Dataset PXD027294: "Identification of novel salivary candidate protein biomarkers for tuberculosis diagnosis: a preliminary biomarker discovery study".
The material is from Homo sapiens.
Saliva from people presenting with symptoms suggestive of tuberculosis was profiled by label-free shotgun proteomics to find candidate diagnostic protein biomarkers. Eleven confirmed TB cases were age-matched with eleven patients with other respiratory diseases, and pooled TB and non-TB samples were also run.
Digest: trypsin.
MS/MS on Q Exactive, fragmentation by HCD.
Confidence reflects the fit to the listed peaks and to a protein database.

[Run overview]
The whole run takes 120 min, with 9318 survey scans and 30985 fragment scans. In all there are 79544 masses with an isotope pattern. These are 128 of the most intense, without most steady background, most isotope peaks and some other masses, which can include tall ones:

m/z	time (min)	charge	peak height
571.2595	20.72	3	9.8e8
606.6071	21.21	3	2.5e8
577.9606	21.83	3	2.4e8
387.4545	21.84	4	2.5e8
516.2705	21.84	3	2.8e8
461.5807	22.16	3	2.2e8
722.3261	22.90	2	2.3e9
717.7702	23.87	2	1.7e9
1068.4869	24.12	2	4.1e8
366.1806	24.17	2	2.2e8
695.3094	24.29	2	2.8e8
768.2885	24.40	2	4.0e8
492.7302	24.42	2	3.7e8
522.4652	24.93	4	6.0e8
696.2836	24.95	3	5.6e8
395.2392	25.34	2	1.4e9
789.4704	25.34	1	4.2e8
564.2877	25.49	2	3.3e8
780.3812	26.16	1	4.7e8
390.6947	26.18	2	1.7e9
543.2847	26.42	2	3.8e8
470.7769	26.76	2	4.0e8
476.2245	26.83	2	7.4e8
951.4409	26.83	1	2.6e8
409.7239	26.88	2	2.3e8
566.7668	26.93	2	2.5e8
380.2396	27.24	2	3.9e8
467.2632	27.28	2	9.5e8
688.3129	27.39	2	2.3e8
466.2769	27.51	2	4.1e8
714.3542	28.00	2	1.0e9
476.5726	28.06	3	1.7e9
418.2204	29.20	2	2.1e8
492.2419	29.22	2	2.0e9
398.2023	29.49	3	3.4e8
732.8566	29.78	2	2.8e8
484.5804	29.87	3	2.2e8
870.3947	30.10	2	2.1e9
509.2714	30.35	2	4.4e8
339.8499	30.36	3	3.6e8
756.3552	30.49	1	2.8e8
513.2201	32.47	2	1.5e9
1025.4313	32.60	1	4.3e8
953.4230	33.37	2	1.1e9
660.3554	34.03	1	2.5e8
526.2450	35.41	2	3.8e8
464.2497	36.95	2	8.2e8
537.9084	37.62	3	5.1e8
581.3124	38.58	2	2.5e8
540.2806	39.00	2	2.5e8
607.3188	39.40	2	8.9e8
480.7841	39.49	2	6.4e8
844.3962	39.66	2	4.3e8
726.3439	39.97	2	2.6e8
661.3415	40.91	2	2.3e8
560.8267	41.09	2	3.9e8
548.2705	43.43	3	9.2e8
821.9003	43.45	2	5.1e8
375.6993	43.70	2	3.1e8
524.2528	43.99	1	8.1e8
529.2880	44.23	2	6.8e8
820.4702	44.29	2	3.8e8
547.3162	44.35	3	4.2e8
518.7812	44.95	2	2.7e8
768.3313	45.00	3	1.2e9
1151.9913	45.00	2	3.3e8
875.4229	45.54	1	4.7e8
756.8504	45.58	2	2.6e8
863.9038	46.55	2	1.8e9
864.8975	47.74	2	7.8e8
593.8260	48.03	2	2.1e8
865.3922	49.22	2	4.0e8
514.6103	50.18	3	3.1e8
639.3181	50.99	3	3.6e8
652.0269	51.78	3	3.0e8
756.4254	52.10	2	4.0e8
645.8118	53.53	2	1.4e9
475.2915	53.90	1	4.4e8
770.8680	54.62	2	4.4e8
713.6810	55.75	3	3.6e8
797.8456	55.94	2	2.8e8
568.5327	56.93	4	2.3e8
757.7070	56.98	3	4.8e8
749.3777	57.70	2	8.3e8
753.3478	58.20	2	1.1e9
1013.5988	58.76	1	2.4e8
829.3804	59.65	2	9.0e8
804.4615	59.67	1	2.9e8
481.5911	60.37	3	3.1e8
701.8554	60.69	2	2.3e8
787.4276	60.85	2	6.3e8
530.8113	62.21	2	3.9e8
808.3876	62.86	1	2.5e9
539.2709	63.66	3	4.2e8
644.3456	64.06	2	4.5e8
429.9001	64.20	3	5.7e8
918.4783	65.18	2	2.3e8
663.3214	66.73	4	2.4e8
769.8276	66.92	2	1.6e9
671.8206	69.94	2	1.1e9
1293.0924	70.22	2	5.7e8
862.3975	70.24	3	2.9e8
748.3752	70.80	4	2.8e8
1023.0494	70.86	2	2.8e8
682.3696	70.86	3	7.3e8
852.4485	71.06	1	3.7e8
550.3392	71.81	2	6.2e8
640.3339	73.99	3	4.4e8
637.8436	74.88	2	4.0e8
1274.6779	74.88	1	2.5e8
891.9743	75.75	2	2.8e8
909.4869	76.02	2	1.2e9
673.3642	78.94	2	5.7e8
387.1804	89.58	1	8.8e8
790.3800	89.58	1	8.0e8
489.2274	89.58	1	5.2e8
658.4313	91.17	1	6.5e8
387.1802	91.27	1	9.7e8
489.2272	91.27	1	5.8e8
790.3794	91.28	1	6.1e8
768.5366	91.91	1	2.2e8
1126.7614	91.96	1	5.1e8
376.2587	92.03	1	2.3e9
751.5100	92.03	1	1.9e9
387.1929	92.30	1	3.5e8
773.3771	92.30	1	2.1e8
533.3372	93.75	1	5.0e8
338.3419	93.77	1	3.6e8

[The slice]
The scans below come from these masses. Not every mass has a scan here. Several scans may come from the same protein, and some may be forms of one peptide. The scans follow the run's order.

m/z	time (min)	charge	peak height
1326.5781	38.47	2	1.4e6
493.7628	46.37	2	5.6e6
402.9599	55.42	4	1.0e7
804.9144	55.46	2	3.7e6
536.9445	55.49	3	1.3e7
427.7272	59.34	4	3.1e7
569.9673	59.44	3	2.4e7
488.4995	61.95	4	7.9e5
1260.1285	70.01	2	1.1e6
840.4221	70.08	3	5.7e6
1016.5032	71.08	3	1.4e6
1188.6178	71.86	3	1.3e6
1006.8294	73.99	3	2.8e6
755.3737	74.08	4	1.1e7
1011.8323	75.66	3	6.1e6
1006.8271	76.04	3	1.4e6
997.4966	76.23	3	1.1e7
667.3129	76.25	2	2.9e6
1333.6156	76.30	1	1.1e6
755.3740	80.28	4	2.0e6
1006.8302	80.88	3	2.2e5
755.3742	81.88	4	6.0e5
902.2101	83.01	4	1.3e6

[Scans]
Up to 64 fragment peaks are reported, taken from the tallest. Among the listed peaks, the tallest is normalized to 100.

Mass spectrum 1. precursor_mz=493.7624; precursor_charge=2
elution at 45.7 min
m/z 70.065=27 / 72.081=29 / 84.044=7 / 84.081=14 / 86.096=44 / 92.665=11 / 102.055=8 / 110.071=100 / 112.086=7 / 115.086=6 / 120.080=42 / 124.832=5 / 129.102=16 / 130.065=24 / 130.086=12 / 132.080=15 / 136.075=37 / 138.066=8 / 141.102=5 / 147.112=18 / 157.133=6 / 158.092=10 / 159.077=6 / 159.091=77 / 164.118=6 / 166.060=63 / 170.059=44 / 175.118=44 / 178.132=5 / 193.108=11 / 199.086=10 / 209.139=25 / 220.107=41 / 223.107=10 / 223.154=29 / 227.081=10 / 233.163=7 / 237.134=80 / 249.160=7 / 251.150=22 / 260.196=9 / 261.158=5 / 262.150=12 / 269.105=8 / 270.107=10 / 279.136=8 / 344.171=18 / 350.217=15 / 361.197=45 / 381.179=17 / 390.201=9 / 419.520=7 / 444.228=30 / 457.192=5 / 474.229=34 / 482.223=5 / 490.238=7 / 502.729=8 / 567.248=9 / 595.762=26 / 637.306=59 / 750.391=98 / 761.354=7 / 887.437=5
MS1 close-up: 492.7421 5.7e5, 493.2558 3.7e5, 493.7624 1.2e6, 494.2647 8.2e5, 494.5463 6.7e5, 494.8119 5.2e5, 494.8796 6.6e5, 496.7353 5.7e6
Peak annotations: {"y1+ +R": 175.12, "y2+ +W": 361.20, "y3+ +E": 490.24, "y4+ +F": 637.31, "y5+ +L": 750.39, "y6++ +H": 444.23, "b2+ +VH": 237.13, "b3+ +L": 350.22, "y1-NH3+": 158.09, "y2-NH3+": 344.17, "a2+": 209.14, "int(HL-CO)": 223.15, "int(LF-CO)": 233.16, "int(HL)": 251.15, "int(LF)": 261.16, "int(LFE)": 390.20, "imm V": 72.08, "imm E-H2O": 84.04, "imm L/I": 86.10, "imm E": 102.06, "imm H": 110.07, "imm R-NH3": 112.09, "imm F": 120.08, "imm W": 159.09}
Putative peptide: VHLFEWR
Estimated probability: 99%
From: Alpha-amylase 1A (AMY1A, P0DUB6) (or a close relative)

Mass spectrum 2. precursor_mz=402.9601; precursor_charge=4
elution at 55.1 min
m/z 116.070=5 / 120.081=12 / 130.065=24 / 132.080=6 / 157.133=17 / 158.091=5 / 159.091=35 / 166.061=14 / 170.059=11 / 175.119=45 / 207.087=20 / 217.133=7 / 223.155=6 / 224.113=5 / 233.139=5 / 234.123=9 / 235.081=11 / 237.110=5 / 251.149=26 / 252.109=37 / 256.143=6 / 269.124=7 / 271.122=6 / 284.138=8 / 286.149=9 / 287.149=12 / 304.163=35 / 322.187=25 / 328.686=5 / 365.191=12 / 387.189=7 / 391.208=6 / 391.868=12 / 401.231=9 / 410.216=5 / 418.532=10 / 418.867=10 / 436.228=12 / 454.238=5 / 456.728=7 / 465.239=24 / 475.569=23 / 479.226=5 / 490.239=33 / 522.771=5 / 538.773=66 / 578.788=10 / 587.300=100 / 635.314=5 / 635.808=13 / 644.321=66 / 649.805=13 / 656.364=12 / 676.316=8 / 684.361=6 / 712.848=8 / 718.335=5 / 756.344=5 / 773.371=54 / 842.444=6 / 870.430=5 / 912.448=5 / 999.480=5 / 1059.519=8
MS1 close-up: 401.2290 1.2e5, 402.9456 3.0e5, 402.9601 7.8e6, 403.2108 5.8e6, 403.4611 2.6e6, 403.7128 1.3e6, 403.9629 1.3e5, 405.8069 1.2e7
Peak annotations: {"y1+ +R": 175.12, "y2+ +E": 304.16, "y3+ +W": 490.24, "y4+ +W": 676.32, "y5+ +P": 773.37, "y5++": 387.19, "y6++ +R": 465.24, "y7++ +F": 538.77, "y8++ +P": 587.30, "y8+++": 391.87, "y9++ +N": 644.32, "y10++ +H": 712.85, "y10+++": 475.57, "b3+ +AIH": 322.19, "b4+ +N": 436.23, "y1-NH3+": 158.09, "y2-H2O+": 286.15, "y3-NH3++": 237.11, "y5-NH3+": 756.34, "y6-NH3+": 912.45, "y6-NH3++": 456.73, "y7-NH3+": 1059.52, "y8-NH3++": 578.79, "y9-H2O++": 635.31, "y9-NH3++": 635.81, "b7-NH3++": 410.22, "a2+": 157.13, "int(IH-CO)": 223.16, "int(HN-CO)": 224.11, "int(IH)": 251.15, "int(HN)": 252.11, "int(PW-CO)": 256.14, "int(PW)": 284.14, "int(IHN)": 365.19, "int(PFR)": 401.23, "int(PFRPW)": 684.36, "imm F": 120.08, "imm W": 159.09}
Putative peptide: AIHNPFRPWWER
Estimated probability: 99%
From: Alpha-amylase 1A (AMY1A, P0DUB6) (or a close relative)

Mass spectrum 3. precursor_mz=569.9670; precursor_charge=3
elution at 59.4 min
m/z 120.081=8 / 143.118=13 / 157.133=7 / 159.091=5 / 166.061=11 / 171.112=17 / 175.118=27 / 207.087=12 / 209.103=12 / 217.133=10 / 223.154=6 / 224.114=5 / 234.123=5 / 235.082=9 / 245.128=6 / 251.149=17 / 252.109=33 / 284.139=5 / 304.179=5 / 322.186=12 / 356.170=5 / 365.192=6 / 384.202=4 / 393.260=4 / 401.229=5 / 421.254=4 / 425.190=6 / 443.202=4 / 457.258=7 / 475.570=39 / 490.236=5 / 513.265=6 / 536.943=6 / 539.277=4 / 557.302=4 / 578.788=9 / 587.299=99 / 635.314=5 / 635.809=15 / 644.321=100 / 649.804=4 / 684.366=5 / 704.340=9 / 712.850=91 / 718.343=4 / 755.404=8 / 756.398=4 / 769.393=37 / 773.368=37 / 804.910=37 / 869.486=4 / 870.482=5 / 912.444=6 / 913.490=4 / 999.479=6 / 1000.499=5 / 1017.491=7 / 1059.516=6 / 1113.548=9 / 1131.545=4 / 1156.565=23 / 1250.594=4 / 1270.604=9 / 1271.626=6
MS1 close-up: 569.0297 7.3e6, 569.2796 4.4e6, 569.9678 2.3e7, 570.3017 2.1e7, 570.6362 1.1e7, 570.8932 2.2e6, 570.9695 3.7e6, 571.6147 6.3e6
Relative to scan 2, the neutral mass is about 99.07 Da heavier. Recurring here: scan 2's y1+, y3+, y5+, y8++, y9++, y10++ and y10+++. Moved by the same mass: that scan's b3+ to 421.25 (b4+ here).
Peak annotations: {"y1+ +R": 175.12, "y3+ +WE": 490.24, "y5+ +PW": 773.37, "y8++ +PFR": 587.30, "y9++ +N": 644.32, "y10++ +H": 712.85, "y10+++": 475.57, "y11++ +I": 769.39, "y11+++": 513.27, "y12++ +A": 804.91, "y12+++": 536.94, "b2+ +VA": 171.11, "b4+ +IH": 421.25, "y6-NH3+": 912.44, "y7-NH3+": 1059.52, "y8-NH3+": 1156.57, "y8-NH3++": 578.79, "y9-NH3+": 1270.60, "y9-H2O++": 635.31, "y9-NH3++": 635.81, "y10-NH3++": 704.34, "a2+": 143.12, "a4+": 393.26, "int(PF-CO)": 217.13, "int(IH-CO)": 223.15, "int(HN-CO)": 224.11, "int(PF)": 245.13, "int(IH)": 251.15, "int(HN)": 252.11, "int(PW)": 284.14, "int(AIH)": 322.19, "int(IHN)": 365.19, "int(PFR)": 401.23, "imm F": 120.08, "imm W": 159.09}
Putative peptide: VAIHNPFRPWWER
Estimated probability: 99%
From: Alpha-amylase 1A (AMY1A, P0DUB6) (or a close relative)

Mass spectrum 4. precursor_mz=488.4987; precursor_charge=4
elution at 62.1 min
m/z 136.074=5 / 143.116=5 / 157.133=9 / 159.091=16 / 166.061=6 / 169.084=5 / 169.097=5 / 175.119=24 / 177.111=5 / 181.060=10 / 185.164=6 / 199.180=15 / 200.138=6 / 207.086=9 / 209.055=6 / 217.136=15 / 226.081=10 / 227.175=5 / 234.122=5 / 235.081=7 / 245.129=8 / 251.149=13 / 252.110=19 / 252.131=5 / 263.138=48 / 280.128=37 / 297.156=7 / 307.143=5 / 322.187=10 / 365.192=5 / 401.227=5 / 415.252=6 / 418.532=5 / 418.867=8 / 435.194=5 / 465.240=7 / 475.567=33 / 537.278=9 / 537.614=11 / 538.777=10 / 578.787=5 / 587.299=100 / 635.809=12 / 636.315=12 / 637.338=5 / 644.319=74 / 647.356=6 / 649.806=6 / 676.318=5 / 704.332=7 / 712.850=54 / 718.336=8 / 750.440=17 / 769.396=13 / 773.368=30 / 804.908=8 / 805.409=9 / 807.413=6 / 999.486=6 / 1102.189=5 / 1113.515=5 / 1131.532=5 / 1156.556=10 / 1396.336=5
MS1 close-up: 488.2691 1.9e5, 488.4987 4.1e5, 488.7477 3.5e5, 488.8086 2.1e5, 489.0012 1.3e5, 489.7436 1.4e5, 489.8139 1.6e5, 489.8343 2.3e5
Relative to scan 3, this peptide measures about 243.09 Da heavier. The peaks in common include that scan's y1+, y5+, y8++, y9++, y10++, y10+++, y11++ and y12++.
Peak annotations: {"y1+ +R": 175.12, "y4+ +WWE": 676.32, "y5+ +P": 773.37, "y6++ +R": 465.24, "y7++ +F": 538.78, "y8++ +P": 587.30, "y9++ +N": 644.32, "y10++ +H": 712.85, "y10+++": 475.57, "y11++ +I": 769.40, "y12++ +A": 804.91, "y8-NH3+": 1156.56, "y8-NH3++": 578.79, "y9-NH3++": 635.81, "y10-NH3++": 704.33, "b2-H2O+": 226.08, "int(PF)": 245.13, "int(IH)": 251.15, "int(HN)": 252.11, "int(AIH)": 322.19, "int(IHN)": 365.19, "int(PFR)": 401.23, "imm W": 159.09, "y9-NH3++ iso1": 636.32, "y12++ iso1": 805.41}
Putative peptide: ENVAIHNPFRPWWER
Estimated probability: 99%
From: Alpha-amylase 1A (AMY1A, P0DUB6) (or a close relative)

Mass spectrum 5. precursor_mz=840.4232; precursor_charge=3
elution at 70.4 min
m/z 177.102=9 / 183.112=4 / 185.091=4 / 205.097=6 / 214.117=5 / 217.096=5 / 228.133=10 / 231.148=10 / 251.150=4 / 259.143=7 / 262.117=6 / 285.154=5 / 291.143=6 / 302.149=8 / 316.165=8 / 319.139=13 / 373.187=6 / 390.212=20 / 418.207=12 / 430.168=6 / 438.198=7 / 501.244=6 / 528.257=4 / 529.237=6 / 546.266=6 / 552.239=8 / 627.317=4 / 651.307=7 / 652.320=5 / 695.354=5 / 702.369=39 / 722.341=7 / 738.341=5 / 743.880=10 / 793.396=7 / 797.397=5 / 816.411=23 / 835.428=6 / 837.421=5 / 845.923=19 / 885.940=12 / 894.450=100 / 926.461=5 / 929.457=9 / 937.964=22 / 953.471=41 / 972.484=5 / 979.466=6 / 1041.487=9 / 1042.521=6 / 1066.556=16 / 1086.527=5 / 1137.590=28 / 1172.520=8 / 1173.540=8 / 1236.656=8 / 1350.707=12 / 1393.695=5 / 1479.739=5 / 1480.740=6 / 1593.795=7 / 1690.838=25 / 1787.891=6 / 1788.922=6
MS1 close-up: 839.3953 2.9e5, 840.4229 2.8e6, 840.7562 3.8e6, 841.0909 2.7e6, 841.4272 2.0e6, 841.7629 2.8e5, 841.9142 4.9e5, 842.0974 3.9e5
Peak annotations: {"y2+ +PW": 302.15, "y5+ +PFR": 702.37, "y6+ +N": 816.41, "y7+ +H": 953.47, "y8+ +I": 1066.56, "y9+ +A": 1137.59, "y10+ +V": 1236.66, "y11+ +N": 1350.71, "y12+ +E": 1479.74, "y13+ +N": 1593.80, "y13++": 797.40, "y14+ +P": 1690.84, "y14++": 845.92, "y15+ +P": 1787.89, "y15++": 894.45, "y16++ +S": 937.96, "b2+ +GF": 205.10, "b3+ +G": 262.12, "b4+ +G": 319.14, "b5+ +V": 418.21, "b6+ +Q": 546.27, "b10+": 926.46, "y15-NH3++": 885.94, "y16-NH3++": 929.46, "y18-H2O++": 1042.52, "b6-H2O+": 528.26, "b6-NH3+": 529.24, "b7-H2O+": 627.32, "a2+": 177.10, "a4+": 291.14, "a5+": 390.21, "int(SP)": 185.09, "int(NV)": 214.12, "int(VQ)": 228.13, "int(IH)": 251.15, "int(GVQ)": 285.15, "int(PPNE)": 438.20, "int(PPNEN)": 552.24, "int(PPNENV)": 651.31, "y12+ iso1": 1480.74}
Putative peptide: GFGGVQVSPPNENVAIHNPFRPW
Estimated probability: 99%
From: Alpha-amylase 1A (AMY1A, P0DUB6) (or a close relative)

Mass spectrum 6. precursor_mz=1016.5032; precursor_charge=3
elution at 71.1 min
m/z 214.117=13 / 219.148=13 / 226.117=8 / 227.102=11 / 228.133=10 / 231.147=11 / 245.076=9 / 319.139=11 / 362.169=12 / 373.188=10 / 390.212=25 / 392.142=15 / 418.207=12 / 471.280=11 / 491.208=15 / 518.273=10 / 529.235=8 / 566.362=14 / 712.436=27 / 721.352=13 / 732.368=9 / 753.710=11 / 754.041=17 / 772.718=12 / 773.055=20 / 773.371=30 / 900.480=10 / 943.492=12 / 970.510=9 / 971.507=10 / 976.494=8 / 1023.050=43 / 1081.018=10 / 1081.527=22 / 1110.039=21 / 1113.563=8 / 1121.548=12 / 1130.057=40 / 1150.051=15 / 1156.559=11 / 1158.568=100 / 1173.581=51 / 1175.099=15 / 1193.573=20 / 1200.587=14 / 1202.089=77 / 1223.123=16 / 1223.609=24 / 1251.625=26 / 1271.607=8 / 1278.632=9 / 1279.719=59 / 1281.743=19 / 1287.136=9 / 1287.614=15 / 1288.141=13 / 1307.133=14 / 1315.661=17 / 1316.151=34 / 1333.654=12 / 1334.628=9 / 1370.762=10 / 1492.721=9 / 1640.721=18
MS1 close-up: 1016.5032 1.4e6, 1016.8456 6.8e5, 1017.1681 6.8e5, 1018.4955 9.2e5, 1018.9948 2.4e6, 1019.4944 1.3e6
Peak annotations: {"y5+": 773.37, "y8+ +PFR": 1173.58, "y9+ +N": 1287.61, "y17++": 1110.04, "y18++ +P": 1158.57, "y19++ +S": 1202.09, "y20++ +V": 1251.63, "y21++ +Q": 1315.66, "b4+": 319.14, "b5+ +V": 418.21, "b8+ +QVS": 732.37, "y8-NH3+": 1156.56, "y18-NH3++": 1150.05, "y19-NH3++": 1193.57, "y21-NH3++": 1307.13, "b6-NH3+": 529.24, "a5+": 390.21, "int(GGV)": 214.12, "y21++ iso1": 1316.15}
Putative peptide: GFGGVQVSPPNENVAIH[Carbamidomethyl]NPFRPWWER
Estimated probability: 30%
Other contenders: GFGGVQVSPPNE[Carbamidomethyl]NVAIHNPFRPWWER (prob. 5%); anything else (prob. 65%)
From: Alpha-amylase 1A (AMY1A, P0DUB6) (or a close relative), if the peptide is right

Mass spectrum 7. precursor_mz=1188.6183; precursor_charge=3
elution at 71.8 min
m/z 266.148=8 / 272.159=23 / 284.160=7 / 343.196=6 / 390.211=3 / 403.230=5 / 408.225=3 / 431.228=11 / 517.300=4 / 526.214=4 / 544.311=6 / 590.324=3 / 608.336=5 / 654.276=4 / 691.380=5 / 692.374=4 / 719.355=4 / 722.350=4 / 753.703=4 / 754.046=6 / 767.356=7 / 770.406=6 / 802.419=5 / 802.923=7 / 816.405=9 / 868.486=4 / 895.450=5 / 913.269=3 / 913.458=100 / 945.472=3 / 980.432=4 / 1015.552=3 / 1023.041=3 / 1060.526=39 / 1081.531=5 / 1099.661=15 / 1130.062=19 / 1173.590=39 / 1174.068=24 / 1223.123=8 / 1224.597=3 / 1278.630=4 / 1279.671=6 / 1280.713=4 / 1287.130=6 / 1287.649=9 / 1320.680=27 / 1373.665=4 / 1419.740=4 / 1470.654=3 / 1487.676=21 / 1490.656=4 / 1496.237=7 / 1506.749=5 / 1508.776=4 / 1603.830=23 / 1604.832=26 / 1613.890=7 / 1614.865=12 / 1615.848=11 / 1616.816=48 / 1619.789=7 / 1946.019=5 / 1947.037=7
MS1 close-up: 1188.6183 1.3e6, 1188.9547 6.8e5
Peak annotations: {"y8+": 1173.59, "y9+ +N": 1287.65, "y17++": 1081.53, "y18++ +P": 1130.06, "y20++ +VS": 1223.12, "y21++ +Q": 1287.13, "y21-NH3++": 1278.63, "b14-H2O++": 692.37}
Putative peptide: YLAPKGFGGVQVSPPNENVAIHNPFRPWWER isolated at M+1
Estimated probability: 55%
Other contenders: anything else (prob. 45%)
From: Alpha-amylase 1A (AMY1A, P0DUB6) (or a close relative), if the peptide is right

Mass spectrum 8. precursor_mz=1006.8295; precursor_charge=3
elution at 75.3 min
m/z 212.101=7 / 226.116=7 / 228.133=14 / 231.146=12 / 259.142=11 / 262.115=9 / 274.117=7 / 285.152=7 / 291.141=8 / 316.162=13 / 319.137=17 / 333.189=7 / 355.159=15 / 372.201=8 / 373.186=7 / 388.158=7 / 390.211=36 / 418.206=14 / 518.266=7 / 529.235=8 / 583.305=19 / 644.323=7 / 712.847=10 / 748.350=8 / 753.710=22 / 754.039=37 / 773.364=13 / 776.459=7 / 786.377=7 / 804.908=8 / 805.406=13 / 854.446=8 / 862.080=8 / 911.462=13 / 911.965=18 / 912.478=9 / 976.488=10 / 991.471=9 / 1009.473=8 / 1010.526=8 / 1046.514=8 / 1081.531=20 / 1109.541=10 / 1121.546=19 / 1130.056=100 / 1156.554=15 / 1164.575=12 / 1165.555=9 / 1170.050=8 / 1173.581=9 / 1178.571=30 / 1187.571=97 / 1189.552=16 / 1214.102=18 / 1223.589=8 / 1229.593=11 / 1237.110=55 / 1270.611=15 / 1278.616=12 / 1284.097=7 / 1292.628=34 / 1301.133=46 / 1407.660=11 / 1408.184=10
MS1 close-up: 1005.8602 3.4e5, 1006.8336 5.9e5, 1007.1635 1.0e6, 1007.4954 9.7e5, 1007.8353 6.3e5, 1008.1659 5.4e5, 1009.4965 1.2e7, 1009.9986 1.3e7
Compared with scan 5, this peptide measures about 499.22 Da heavier. Recurring here: that scan's b3+, b4+ and b5+. Shifted by that mass, divided by the ion's charge: that scan's y16++ to 1187.57 (y19++ here).
Peak annotations: {"y5+": 773.36, "y8+ +PFR": 1173.58, "y9++ +N": 644.32, "y10++ +H": 712.85, "y12++ +AI": 804.91, "y13++ +V": 854.45, "y14++ +N": 911.46, "y17++ +PNE": 1081.53, "y18++ +P": 1130.06, "y19++ +S[Formyl]": 1187.57, "y20++ +V": 1237.11, "y21++ +Q": 1301.13, "b3+ +GFG": 262.12, "b4+ +G": 319.14, "b5+ +V": 418.21, "y8-NH3+": 1156.55, "y9-NH3+": 1270.61, "y10-NH3+": 1407.66, "y18-NH3++": 1121.55, "y19-H2O++": 1178.57, "y21-NH3++": 1292.63, "b6-NH3+": 529.24, "a4+": 291.14, "a5+": 390.21, "int(PN)": 212.10, "int(VQ)": 228.13, "int(GVQ)": 285.15, "y12++ iso1": 805.41, "y14++ iso1": 911.97}
Putative peptide: GFGGVQVS[Formyl]PPNENVAIHNPFRPWWER
Estimated probability: 90%
From: Alpha-amylase 1A (AMY1A, P0DUB6) (or a close relative)

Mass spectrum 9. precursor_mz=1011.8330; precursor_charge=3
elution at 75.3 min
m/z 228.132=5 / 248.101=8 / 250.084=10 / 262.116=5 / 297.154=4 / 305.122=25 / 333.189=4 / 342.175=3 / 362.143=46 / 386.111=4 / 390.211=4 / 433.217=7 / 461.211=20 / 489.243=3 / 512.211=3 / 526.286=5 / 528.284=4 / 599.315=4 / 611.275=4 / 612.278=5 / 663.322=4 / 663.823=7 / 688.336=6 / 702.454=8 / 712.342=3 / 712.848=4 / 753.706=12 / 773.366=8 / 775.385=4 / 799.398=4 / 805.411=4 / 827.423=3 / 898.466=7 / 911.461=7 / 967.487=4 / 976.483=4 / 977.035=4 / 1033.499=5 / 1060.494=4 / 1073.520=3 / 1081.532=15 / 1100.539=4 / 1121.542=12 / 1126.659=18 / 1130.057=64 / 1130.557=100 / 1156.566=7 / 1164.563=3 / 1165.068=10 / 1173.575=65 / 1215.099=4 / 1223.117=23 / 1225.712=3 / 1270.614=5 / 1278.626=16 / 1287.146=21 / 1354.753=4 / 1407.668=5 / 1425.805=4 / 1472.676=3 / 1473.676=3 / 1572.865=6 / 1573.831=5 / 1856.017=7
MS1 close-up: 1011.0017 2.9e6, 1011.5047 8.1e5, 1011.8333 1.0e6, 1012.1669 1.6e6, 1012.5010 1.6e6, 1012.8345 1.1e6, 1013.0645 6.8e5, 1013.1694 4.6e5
Peak annotations: {"y5+": 773.37, "y10++": 712.85, "y14++": 911.46, "y17++ +PNE": 1081.53, "y18++ +P": 1130.06, "y20++ +VS": 1223.12, "y21++ +Q": 1287.15, "b2+ +[Carbamyl]-GF": 248.10, "b3+ +G": 305.12, "b4+ +G": 362.14, "b5+ +V": 461.21, "b7+ +QV": 688.34, "y8-NH3+": 1156.57, "y9-NH3+": 1270.61, "y18-NH3++": 1121.54, "y19-H2O++": 1164.56, "y19-NH3++": 1165.07, "y21-NH3++": 1278.63, "a5+": 433.22, "int(VQ)": 228.13, "int(FGG)": 262.12, "int(GGVQ)": 342.18, "y18++ iso1": 1130.56}
Putative peptide: [Carbamyl]-GFGGVQVSPPNENVAIHNPFRPWWER
Estimated probability: 40%
Other contenders: anything else (prob. 60%)
From: Alpha-amylase 1A (AMY1A, P0DUB6) (or a close relative), if the peptide is right

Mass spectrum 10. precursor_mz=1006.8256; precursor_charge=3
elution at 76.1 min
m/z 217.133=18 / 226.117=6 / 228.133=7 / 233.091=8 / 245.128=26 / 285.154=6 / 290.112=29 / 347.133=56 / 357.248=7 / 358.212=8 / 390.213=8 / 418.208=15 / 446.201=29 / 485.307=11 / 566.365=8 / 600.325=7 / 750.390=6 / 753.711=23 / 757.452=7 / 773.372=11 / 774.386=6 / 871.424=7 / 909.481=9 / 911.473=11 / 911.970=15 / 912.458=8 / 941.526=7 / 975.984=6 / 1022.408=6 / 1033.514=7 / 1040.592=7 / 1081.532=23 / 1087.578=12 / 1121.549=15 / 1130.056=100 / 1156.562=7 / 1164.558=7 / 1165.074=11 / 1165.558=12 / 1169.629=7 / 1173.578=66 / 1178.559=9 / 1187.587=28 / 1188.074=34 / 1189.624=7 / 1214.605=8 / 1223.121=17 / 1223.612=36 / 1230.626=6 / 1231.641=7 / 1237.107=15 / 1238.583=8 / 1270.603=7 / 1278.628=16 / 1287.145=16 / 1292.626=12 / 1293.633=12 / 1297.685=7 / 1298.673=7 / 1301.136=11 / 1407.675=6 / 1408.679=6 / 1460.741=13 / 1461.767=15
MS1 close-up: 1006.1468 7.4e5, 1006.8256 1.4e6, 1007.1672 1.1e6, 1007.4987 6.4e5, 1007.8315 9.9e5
Peak annotations: {"y5+": 773.37, "y8+ +PFR": 1173.58, "y14++": 911.47, "y15++ +E": 975.98, "y17++ +PN": 1081.53, "y18++ +P": 1130.06, "y20++ +VS": 1223.12, "y21++ +Q": 1287.15, "b2+ +[Formyl]-GF": 233.09, "b3+ +G": 290.11, "b4+ +G": 347.13, "b5+ +V": 446.20, "y8-NH3+": 1156.56, "y9-NH3+": 1270.60, "y10-NH3+": 1407.68, "y18-NH3++": 1121.55, "y19-H2O++": 1164.56, "y19-NH3++": 1165.07, "y20-NH3++": 1214.61, "y21-NH3++": 1278.63, "a5+": 418.21, "int(PF-CO)": 217.13, "int(VQ)": 228.13, "int(PF)": 245.13, "int(GVQ)": 285.15, "y14++ iso1": 911.97, "y20++ iso1": 1223.61, "y10-NH3+ iso1": 1408.68}
Putative peptide: [Formyl]-GFGGVQVSPPNENVAIHNPFRPWWER
Estimated probability: 35%
Other contenders: anything else (prob. 65%)
From: Alpha-amylase 1A (AMY1A, P0DUB6) (or a close relative), if the peptide is right

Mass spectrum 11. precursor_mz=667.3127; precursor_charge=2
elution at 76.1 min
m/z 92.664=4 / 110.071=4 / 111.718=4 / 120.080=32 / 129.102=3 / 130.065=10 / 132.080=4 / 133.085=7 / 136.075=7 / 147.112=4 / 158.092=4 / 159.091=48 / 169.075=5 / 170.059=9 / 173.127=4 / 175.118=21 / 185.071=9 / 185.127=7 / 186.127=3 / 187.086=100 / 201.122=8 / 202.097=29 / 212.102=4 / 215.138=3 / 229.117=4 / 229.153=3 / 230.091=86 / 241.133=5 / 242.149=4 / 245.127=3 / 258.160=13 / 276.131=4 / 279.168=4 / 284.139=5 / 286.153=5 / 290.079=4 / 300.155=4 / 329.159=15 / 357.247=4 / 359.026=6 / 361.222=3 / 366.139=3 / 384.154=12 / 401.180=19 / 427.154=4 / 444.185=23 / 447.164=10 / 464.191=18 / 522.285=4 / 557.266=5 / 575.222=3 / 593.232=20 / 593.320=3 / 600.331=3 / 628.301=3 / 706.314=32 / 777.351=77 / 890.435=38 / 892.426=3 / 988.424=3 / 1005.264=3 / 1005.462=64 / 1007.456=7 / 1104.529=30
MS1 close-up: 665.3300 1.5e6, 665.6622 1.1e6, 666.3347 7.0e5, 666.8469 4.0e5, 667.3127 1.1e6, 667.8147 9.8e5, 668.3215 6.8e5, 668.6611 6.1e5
Peak annotations: {"y1+ +R": 175.12, "y3+ +C[Carbamidomethyl]E": 464.19, "y4+ +E": 593.23, "y5+ +L": 706.31, "y6+ +A": 777.35, "y7+ +I": 890.44, "y8+ +D": 1005.46, "y9+ +V": 1104.53, "b1+ +[Carbamyl]-W": 230.09, "b2+ +V": 329.16, "b3+ +D": 444.19, "b4+ +I": 557.27, "b5+ +A": 628.30, "y1-NH3+": 158.09, "y2-H2O+": 286.15, "y3-NH3+": 447.16, "y4-H2O+": 575.22, "a1+": 202.10, "int(IA)": 185.13, "int(DI-CO)": 201.12, "int(DI)": 229.12, "int(EC[Carbamidomethyl])": 290.08, "int(DIA)": 300.16, "imm W": 159.09}
Putative peptide: [Carbamyl]-WVDIALEC[Carbamidomethyl]ER
Estimated probability: 90%
From: Alpha-amylase 1A (AMY1A, P0DUB6) (or a close relative)

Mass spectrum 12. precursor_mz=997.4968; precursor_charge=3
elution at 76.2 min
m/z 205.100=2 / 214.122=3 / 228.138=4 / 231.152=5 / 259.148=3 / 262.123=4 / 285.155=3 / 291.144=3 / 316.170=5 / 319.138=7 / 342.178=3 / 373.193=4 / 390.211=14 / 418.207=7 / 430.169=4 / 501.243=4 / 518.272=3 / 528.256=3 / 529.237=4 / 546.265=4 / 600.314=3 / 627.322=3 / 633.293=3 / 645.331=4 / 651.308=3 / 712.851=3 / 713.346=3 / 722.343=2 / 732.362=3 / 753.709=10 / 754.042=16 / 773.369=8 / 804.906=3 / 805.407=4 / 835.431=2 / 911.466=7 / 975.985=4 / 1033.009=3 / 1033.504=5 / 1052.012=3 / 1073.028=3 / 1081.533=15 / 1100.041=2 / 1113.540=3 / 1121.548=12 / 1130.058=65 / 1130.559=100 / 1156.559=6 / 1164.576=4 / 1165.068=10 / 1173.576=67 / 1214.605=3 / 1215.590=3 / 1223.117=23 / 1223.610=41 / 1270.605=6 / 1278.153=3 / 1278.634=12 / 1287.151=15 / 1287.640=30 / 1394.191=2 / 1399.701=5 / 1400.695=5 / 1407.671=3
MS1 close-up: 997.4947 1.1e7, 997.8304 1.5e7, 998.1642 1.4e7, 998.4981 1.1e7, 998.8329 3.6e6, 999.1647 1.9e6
Compared with scan 8, this peptide measures about 28.00 Da lighter. Shared peaks include scan 8's b5+, y5+, y8+, y10++, y12++, y14++, y17++ and y18++. Shifted by that mass, divided by the ion's charge: that scan's y20++ to 1223.12, y21++ to 1287.15.
Peak annotations: {"y5+": 773.37, "y8+ +PFR": 1173.58, "y9+ +N": 1287.64, "y10++ +H": 712.85, "y12++ +AI": 804.91, "y14++ +NV": 911.47, "y15++ +E": 975.99, "y16++ +N": 1033.01, "y17++ +P": 1081.53, "y18++ +P": 1130.06, "y20++ +VS": 1223.12, "y21++ +Q": 1287.15, "b2+ +GF": 205.10, "b3+ +G": 262.12, "b4+ +G": 319.14, "b5+ +V": 418.21, "b6+ +Q": 546.27, "b7+ +V": 645.33, "b8+ +S": 732.36, "y8-NH3+": 1156.56, "y9-NH3+": 1270.61, "y10-NH3+": 1407.67, "y17-NH3++": 1073.03, "y18-NH3++": 1121.55, "y19-H2O++": 1164.58, "y19-NH3++": 1165.07, "y20-NH3++": 1214.61, "y21-H2O++": 1278.15, "y21-NH3++": 1278.63, "b6-H2O+": 528.26, "b6-NH3+": 529.24, "b7-H2O+": 627.32, "a4+": 291.14, "a5+": 390.21, "a6+": 518.27, "int(GVQ)": 285.16, "int(GGVQ)": 342.18, "int(PPNENV)": 651.31, "y12++ iso1": 805.41, "y16++ iso1": 1033.50, "y18++ iso1": 1130.56, "y20++ iso1": 1223.61}
Putative peptide: GFGGVQVSPPNENVAIHNPFRPWWER
Estimated probability: 99%
From: Alpha-amylase 1A (AMY1A, P0DUB6) (or a close relative)

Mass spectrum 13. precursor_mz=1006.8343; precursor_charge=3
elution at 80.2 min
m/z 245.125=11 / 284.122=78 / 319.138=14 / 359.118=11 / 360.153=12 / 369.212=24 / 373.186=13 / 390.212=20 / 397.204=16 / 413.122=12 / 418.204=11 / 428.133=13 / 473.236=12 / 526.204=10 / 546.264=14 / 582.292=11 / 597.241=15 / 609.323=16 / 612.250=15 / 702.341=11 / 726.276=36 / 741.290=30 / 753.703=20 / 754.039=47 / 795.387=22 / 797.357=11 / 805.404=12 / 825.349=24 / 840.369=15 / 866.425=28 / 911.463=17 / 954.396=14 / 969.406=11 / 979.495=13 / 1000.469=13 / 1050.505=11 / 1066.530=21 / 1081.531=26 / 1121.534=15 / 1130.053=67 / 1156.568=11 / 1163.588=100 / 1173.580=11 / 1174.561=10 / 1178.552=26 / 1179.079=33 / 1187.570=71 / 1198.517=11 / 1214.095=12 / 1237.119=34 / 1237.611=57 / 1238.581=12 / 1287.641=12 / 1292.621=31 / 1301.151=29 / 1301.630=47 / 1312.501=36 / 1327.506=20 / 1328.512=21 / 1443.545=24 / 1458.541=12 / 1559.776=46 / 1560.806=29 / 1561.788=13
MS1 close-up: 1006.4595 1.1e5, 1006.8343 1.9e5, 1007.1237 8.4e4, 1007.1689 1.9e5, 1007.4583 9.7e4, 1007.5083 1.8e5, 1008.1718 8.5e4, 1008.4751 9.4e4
Peak annotations: {"y8+": 1173.58, "y9+ +N": 1287.64, "y14++": 911.46, "y17++ +PNE": 1081.53, "y18++ +P": 1130.05, "y19++ +S[Formyl]": 1187.57, "y20++ +V": 1237.12, "y21++ +Q": 1301.15, "b4+": 319.14, "b5+ +V": 418.20, "b6+ +Q": 546.26, "b17++": 866.43, "y8-NH3+": 1156.57, "y18-NH3++": 1121.53, "y19-H2O++": 1178.55, "y19-NH3++": 1179.08, "y21-NH3++": 1292.62, "b9-NH3+": 840.37, "b11-H2O+": 1050.51, "b22-NH3++": 1163.59, "a5+": 390.21, "y20++ iso1": 1237.61}
Putative peptide: GFGGVQVS[Formyl]PPNENVAIHNPFRPWWER
Estimated probability: 40%
Other contenders: anything else (prob. 60%)
From: Alpha-amylase 1A (AMY1A, P0DUB6) (or a close relative), if the peptide is right

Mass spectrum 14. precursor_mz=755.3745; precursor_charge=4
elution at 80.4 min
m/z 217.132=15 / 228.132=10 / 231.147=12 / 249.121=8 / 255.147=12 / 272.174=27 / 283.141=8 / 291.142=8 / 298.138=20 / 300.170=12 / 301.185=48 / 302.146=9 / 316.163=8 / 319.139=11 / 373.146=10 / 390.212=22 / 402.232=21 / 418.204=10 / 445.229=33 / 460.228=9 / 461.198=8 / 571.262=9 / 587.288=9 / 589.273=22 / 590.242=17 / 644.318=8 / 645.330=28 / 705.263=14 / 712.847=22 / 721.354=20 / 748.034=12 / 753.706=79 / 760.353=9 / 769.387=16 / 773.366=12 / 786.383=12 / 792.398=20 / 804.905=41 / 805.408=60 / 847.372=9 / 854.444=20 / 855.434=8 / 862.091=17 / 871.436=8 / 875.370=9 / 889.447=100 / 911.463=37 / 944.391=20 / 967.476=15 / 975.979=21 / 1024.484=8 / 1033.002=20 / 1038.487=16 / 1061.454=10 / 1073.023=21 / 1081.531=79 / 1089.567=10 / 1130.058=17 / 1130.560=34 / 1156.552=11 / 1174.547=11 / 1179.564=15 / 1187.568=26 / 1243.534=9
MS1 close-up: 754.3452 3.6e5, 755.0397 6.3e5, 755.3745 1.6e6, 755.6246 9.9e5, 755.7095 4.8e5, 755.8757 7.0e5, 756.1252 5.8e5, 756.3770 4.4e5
Same neutral mass as scan 8, in a different charge state, but 5 min later. The peaks in common include that scan's y9++, y10++, y12++, y13++, y14++, y17++, y18++ and y19++.
Peak annotations: {"y5+": 773.37, "y9++": 644.32, "y10++ +H": 712.85, "y11++ +I": 769.39, "y12++ +A": 804.91, "y13++ +V": 854.44, "y14++ +N": 911.46, "y15++ +E": 975.98, "y16++ +N": 1033.00, "y17++ +P": 1081.53, "y17+++": 721.35, "y18++ +P": 1130.06, "y18+++": 753.71, "y19++ +S[Formyl]": 1187.57, "b4+": 319.14, "b5+ +V": 418.20, "b7+ +QV": 645.33, "b8+ +S[Formyl]": 760.35, "y8-NH3+": 1156.55, "y15-NH3++": 967.48, "y16-NH3++": 1024.48, "y17-NH3++": 1073.02, "a4+": 291.14, "a5+": 390.21, "int(VQ)": 228.13, "y12++ iso1": 805.41, "y18++ iso1": 1130.56}
Putative peptide: GFGGVQVS[Formyl]PPNENVAIHNPFRPWWER
Estimated probability: 90%
From: Alpha-amylase 1A (AMY1A, P0DUB6) (or a close relative)

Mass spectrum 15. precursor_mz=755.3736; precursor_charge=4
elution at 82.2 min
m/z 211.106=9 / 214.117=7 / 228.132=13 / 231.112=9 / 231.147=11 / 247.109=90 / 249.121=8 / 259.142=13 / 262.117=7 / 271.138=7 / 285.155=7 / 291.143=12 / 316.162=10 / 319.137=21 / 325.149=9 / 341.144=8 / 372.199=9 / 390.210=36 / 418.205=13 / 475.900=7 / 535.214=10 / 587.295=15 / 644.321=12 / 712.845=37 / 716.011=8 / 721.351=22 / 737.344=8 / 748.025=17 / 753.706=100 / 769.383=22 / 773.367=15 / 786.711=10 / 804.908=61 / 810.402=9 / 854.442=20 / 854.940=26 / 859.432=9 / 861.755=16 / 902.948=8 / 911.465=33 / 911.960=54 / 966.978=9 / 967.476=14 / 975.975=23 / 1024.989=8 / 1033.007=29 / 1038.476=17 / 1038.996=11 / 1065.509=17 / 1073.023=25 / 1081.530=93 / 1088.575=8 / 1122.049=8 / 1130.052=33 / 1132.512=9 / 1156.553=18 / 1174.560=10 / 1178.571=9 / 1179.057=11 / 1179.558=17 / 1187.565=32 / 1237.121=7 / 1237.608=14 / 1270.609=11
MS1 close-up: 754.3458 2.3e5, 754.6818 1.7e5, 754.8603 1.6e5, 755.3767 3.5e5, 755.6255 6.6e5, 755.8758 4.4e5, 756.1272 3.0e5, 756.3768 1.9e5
The same neutral mass as scan 8, in a different charge state, but 7 min later. The peaks in common include that scan's y9++, y10++, y12++, y13++, y14++, y17++, y18++ and y19++.
Peak annotations: {"y5+": 773.37, "y8++ +PFR": 587.30, "y9++ +N": 644.32, "y10++ +H": 712.85, "y11++ +I": 769.38, "y12++ +A": 804.91, "y13++ +V": 854.44, "y14++ +N": 911.47, "y15++ +E": 975.98, "y16++ +N": 1033.01, "y17++ +P": 1081.53, "y17+++": 721.35, "y18++ +P": 1130.05, "y18+++": 753.71, "y19++ +S[Formyl]": 1187.57, "b3+ +GFG": 262.12, "b4+ +G": 319.14, "b5+ +V": 418.21, "y8-NH3+": 1156.55, "y9-NH3+": 1270.61, "y14-NH3++": 902.95, "y15-H2O++": 966.98, "y15-NH3++": 967.48, "y17-NH3++": 1073.02, "y19-H2O++": 1178.57, "y19-NH3++": 1179.06, "a4+": 291.14, "a5+": 390.21, "int(NV)": 214.12, "int(VQ)": 228.13, "int(GVQ)": 285.16, "int(PNE)": 341.14, "y13++ iso1": 854.94, "y14++ iso1": 911.96, "y19-NH3++ iso1": 1179.56}
Putative peptide: GFGGVQVS[Formyl]PPNENVAIHNPFRPWWER
Estimated probability: 90%
From: Alpha-amylase 1A (AMY1A, P0DUB6) (or a close relative)

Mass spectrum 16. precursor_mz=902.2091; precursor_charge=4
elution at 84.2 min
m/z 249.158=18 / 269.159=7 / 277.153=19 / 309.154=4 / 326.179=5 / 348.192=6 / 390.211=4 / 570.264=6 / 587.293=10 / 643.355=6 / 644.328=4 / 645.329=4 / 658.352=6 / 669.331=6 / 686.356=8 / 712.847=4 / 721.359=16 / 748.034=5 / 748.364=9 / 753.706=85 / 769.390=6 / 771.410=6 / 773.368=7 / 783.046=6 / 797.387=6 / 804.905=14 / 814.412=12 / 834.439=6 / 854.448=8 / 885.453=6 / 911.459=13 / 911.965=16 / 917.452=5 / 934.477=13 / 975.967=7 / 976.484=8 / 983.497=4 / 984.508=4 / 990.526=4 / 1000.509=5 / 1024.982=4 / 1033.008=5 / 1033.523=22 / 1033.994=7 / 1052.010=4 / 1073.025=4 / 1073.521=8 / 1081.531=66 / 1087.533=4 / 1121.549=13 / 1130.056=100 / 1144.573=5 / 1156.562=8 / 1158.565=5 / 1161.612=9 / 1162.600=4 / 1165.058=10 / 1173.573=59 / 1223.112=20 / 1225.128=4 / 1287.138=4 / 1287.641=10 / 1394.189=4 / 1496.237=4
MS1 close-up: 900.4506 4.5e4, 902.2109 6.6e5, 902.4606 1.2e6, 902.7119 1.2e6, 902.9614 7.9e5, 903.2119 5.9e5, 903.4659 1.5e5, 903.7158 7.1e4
Against scan 12, the neutral mass is about 615.34 Da heavier. Shared peaks include that scan's y10++, y12++, y14++, y16++, y17++, y18++, y20++ and y21++. Moved by the same mass: scan 12's b4+ to 934.48 (b9+ here), b6+ to 1161.61 (b11+ here).
Peak annotations: {"y5+": 773.37, "y8+ +PFR": 1173.57, "y8++": 587.29, "y9+ +N": 1287.64, "y9++": 644.33, "y10++ +H": 712.85, "y11++ +I": 769.39, "y12++ +A": 804.91, "y13++ +V": 854.45, "y14++ +N": 911.46, "y16++ +NE": 1033.01, "y17++ +P": 1081.53, "y17+++": 721.36, "y18++ +P": 1130.06, "y18+++": 753.71, "y20++ +VS": 1223.11, "y21++ +Q": 1287.14, "b2+ +YL": 277.15, "b3+ +A": 348.19, "b9+": 934.48, "b11+ +VQ": 1161.61, "b15++": 771.41, "b30+++": 1144.57, "y8-NH3+": 1156.56, "y17-NH3++": 1073.03, "y18-NH3++": 1121.55, "y19-NH3++": 1165.06, "b9-NH3+": 917.45, "a2+": 249.16, "int(PK[Carbamyl])": 269.16, "int(PPN)": 309.15, "int(PK[Carbamyl]G)": 326.18, "y14++ iso1": 911.97, "y17-NH3++ iso1": 1073.52}
Putative peptide: YLAPK[Carbamyl]GFGGVQVSPPNENVAIHNPFRPWWER
Estimated probability: 75%
Other contenders: anything else (prob. 25%)
From: Alpha-amylase 1A (AMY1A, P0DUB6) (or a close relative), if the peptide is right

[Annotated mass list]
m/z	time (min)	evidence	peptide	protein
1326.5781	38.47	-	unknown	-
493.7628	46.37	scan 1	VHLFEWR	AMY1A (or a close relative)
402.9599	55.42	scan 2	AIHNPFRPWWER	AMY1A (or a close relative)
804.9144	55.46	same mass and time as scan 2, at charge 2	AIHNPFRPWWER	AMY1A (or a close relative)
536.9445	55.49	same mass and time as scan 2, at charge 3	AIHNPFRPWWER	AMY1A (or a close relative)
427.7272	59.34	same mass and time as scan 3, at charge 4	VAIHNPFRPWWER	AMY1A (or a close relative)
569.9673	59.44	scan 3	VAIHNPFRPWWER	AMY1A (or a close relative)
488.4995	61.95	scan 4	ENVAIHNPFRPWWER	AMY1A (or a close relative)
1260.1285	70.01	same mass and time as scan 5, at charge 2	GFGGVQVSPPNENVAIHNPFRPW	AMY1A (or a close relative)
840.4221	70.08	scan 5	GFGGVQVSPPNENVAIHNPFRPW	AMY1A (or a close relative)
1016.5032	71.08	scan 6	GFGGVQVSPPNENVAIH[Carbamidomethyl]NPFRPWWER (only a guess)	AMY1A (or a close relative), if the peptide is right
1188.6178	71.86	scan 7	YLAPKGFGGVQVSPPNENVAIHNPFRPWWER isolated at M+1 (uncertain)	AMY1A (or a close relative), if the peptide is right
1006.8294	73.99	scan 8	GFGGVQVS[Formyl]PPNENVAIHNPFRPWWER	AMY1A (or a close relative)
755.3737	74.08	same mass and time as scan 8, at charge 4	GFGGVQVS[Formyl]PPNENVAIHNPFRPWWER	AMY1A (or a close relative)
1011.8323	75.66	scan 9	[Carbamyl]-GFGGVQVSPPNENVAIHNPFRPWWER (only a guess)	AMY1A (or a close relative), if the peptide is right
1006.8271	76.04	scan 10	[Formyl]-GFGGVQVSPPNENVAIHNPFRPWWER (only a guess)	AMY1A (or a close relative), if the peptide is right
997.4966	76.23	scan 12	GFGGVQVSPPNENVAIHNPFRPWWER	AMY1A (or a close relative)
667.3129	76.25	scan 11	[Carbamyl]-WVDIALEC[Carbamidomethyl]ER	AMY1A (or a close relative)
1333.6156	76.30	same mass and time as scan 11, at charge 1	[Carbamyl]-WVDIALEC[Carbamidomethyl]ER	AMY1A (or a close relative)
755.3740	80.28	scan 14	GFGGVQVS[Formyl]PPNENVAIHNPFRPWWER	AMY1A (or a close relative)
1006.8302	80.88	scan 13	GFGGVQVS[Formyl]PPNENVAIHNPFRPWWER (only a guess)	AMY1A (or a close relative), if the peptide is right
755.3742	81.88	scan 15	GFGGVQVS[Formyl]PPNENVAIHNPFRPWWER	AMY1A (or a close relative)
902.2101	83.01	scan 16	YLAPK[Carbamyl]GFGGVQVSPPNENVAIHNPFRPWWER (uncertain)	AMY1A (or a close relative), if the peptide is right

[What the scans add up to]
- Scans 1, 2, 3, 4, 5, 8, 11, 12, 14 and 15: 7 peptides of Alpha-amylase 1A (AMY1A, P0DUB6). These scans cover residues 29-45 and 51-76 of its 511 residues. Each could also come from a close relative. Scans 6, 7, 9, 10, 13 and 16 may belong here too.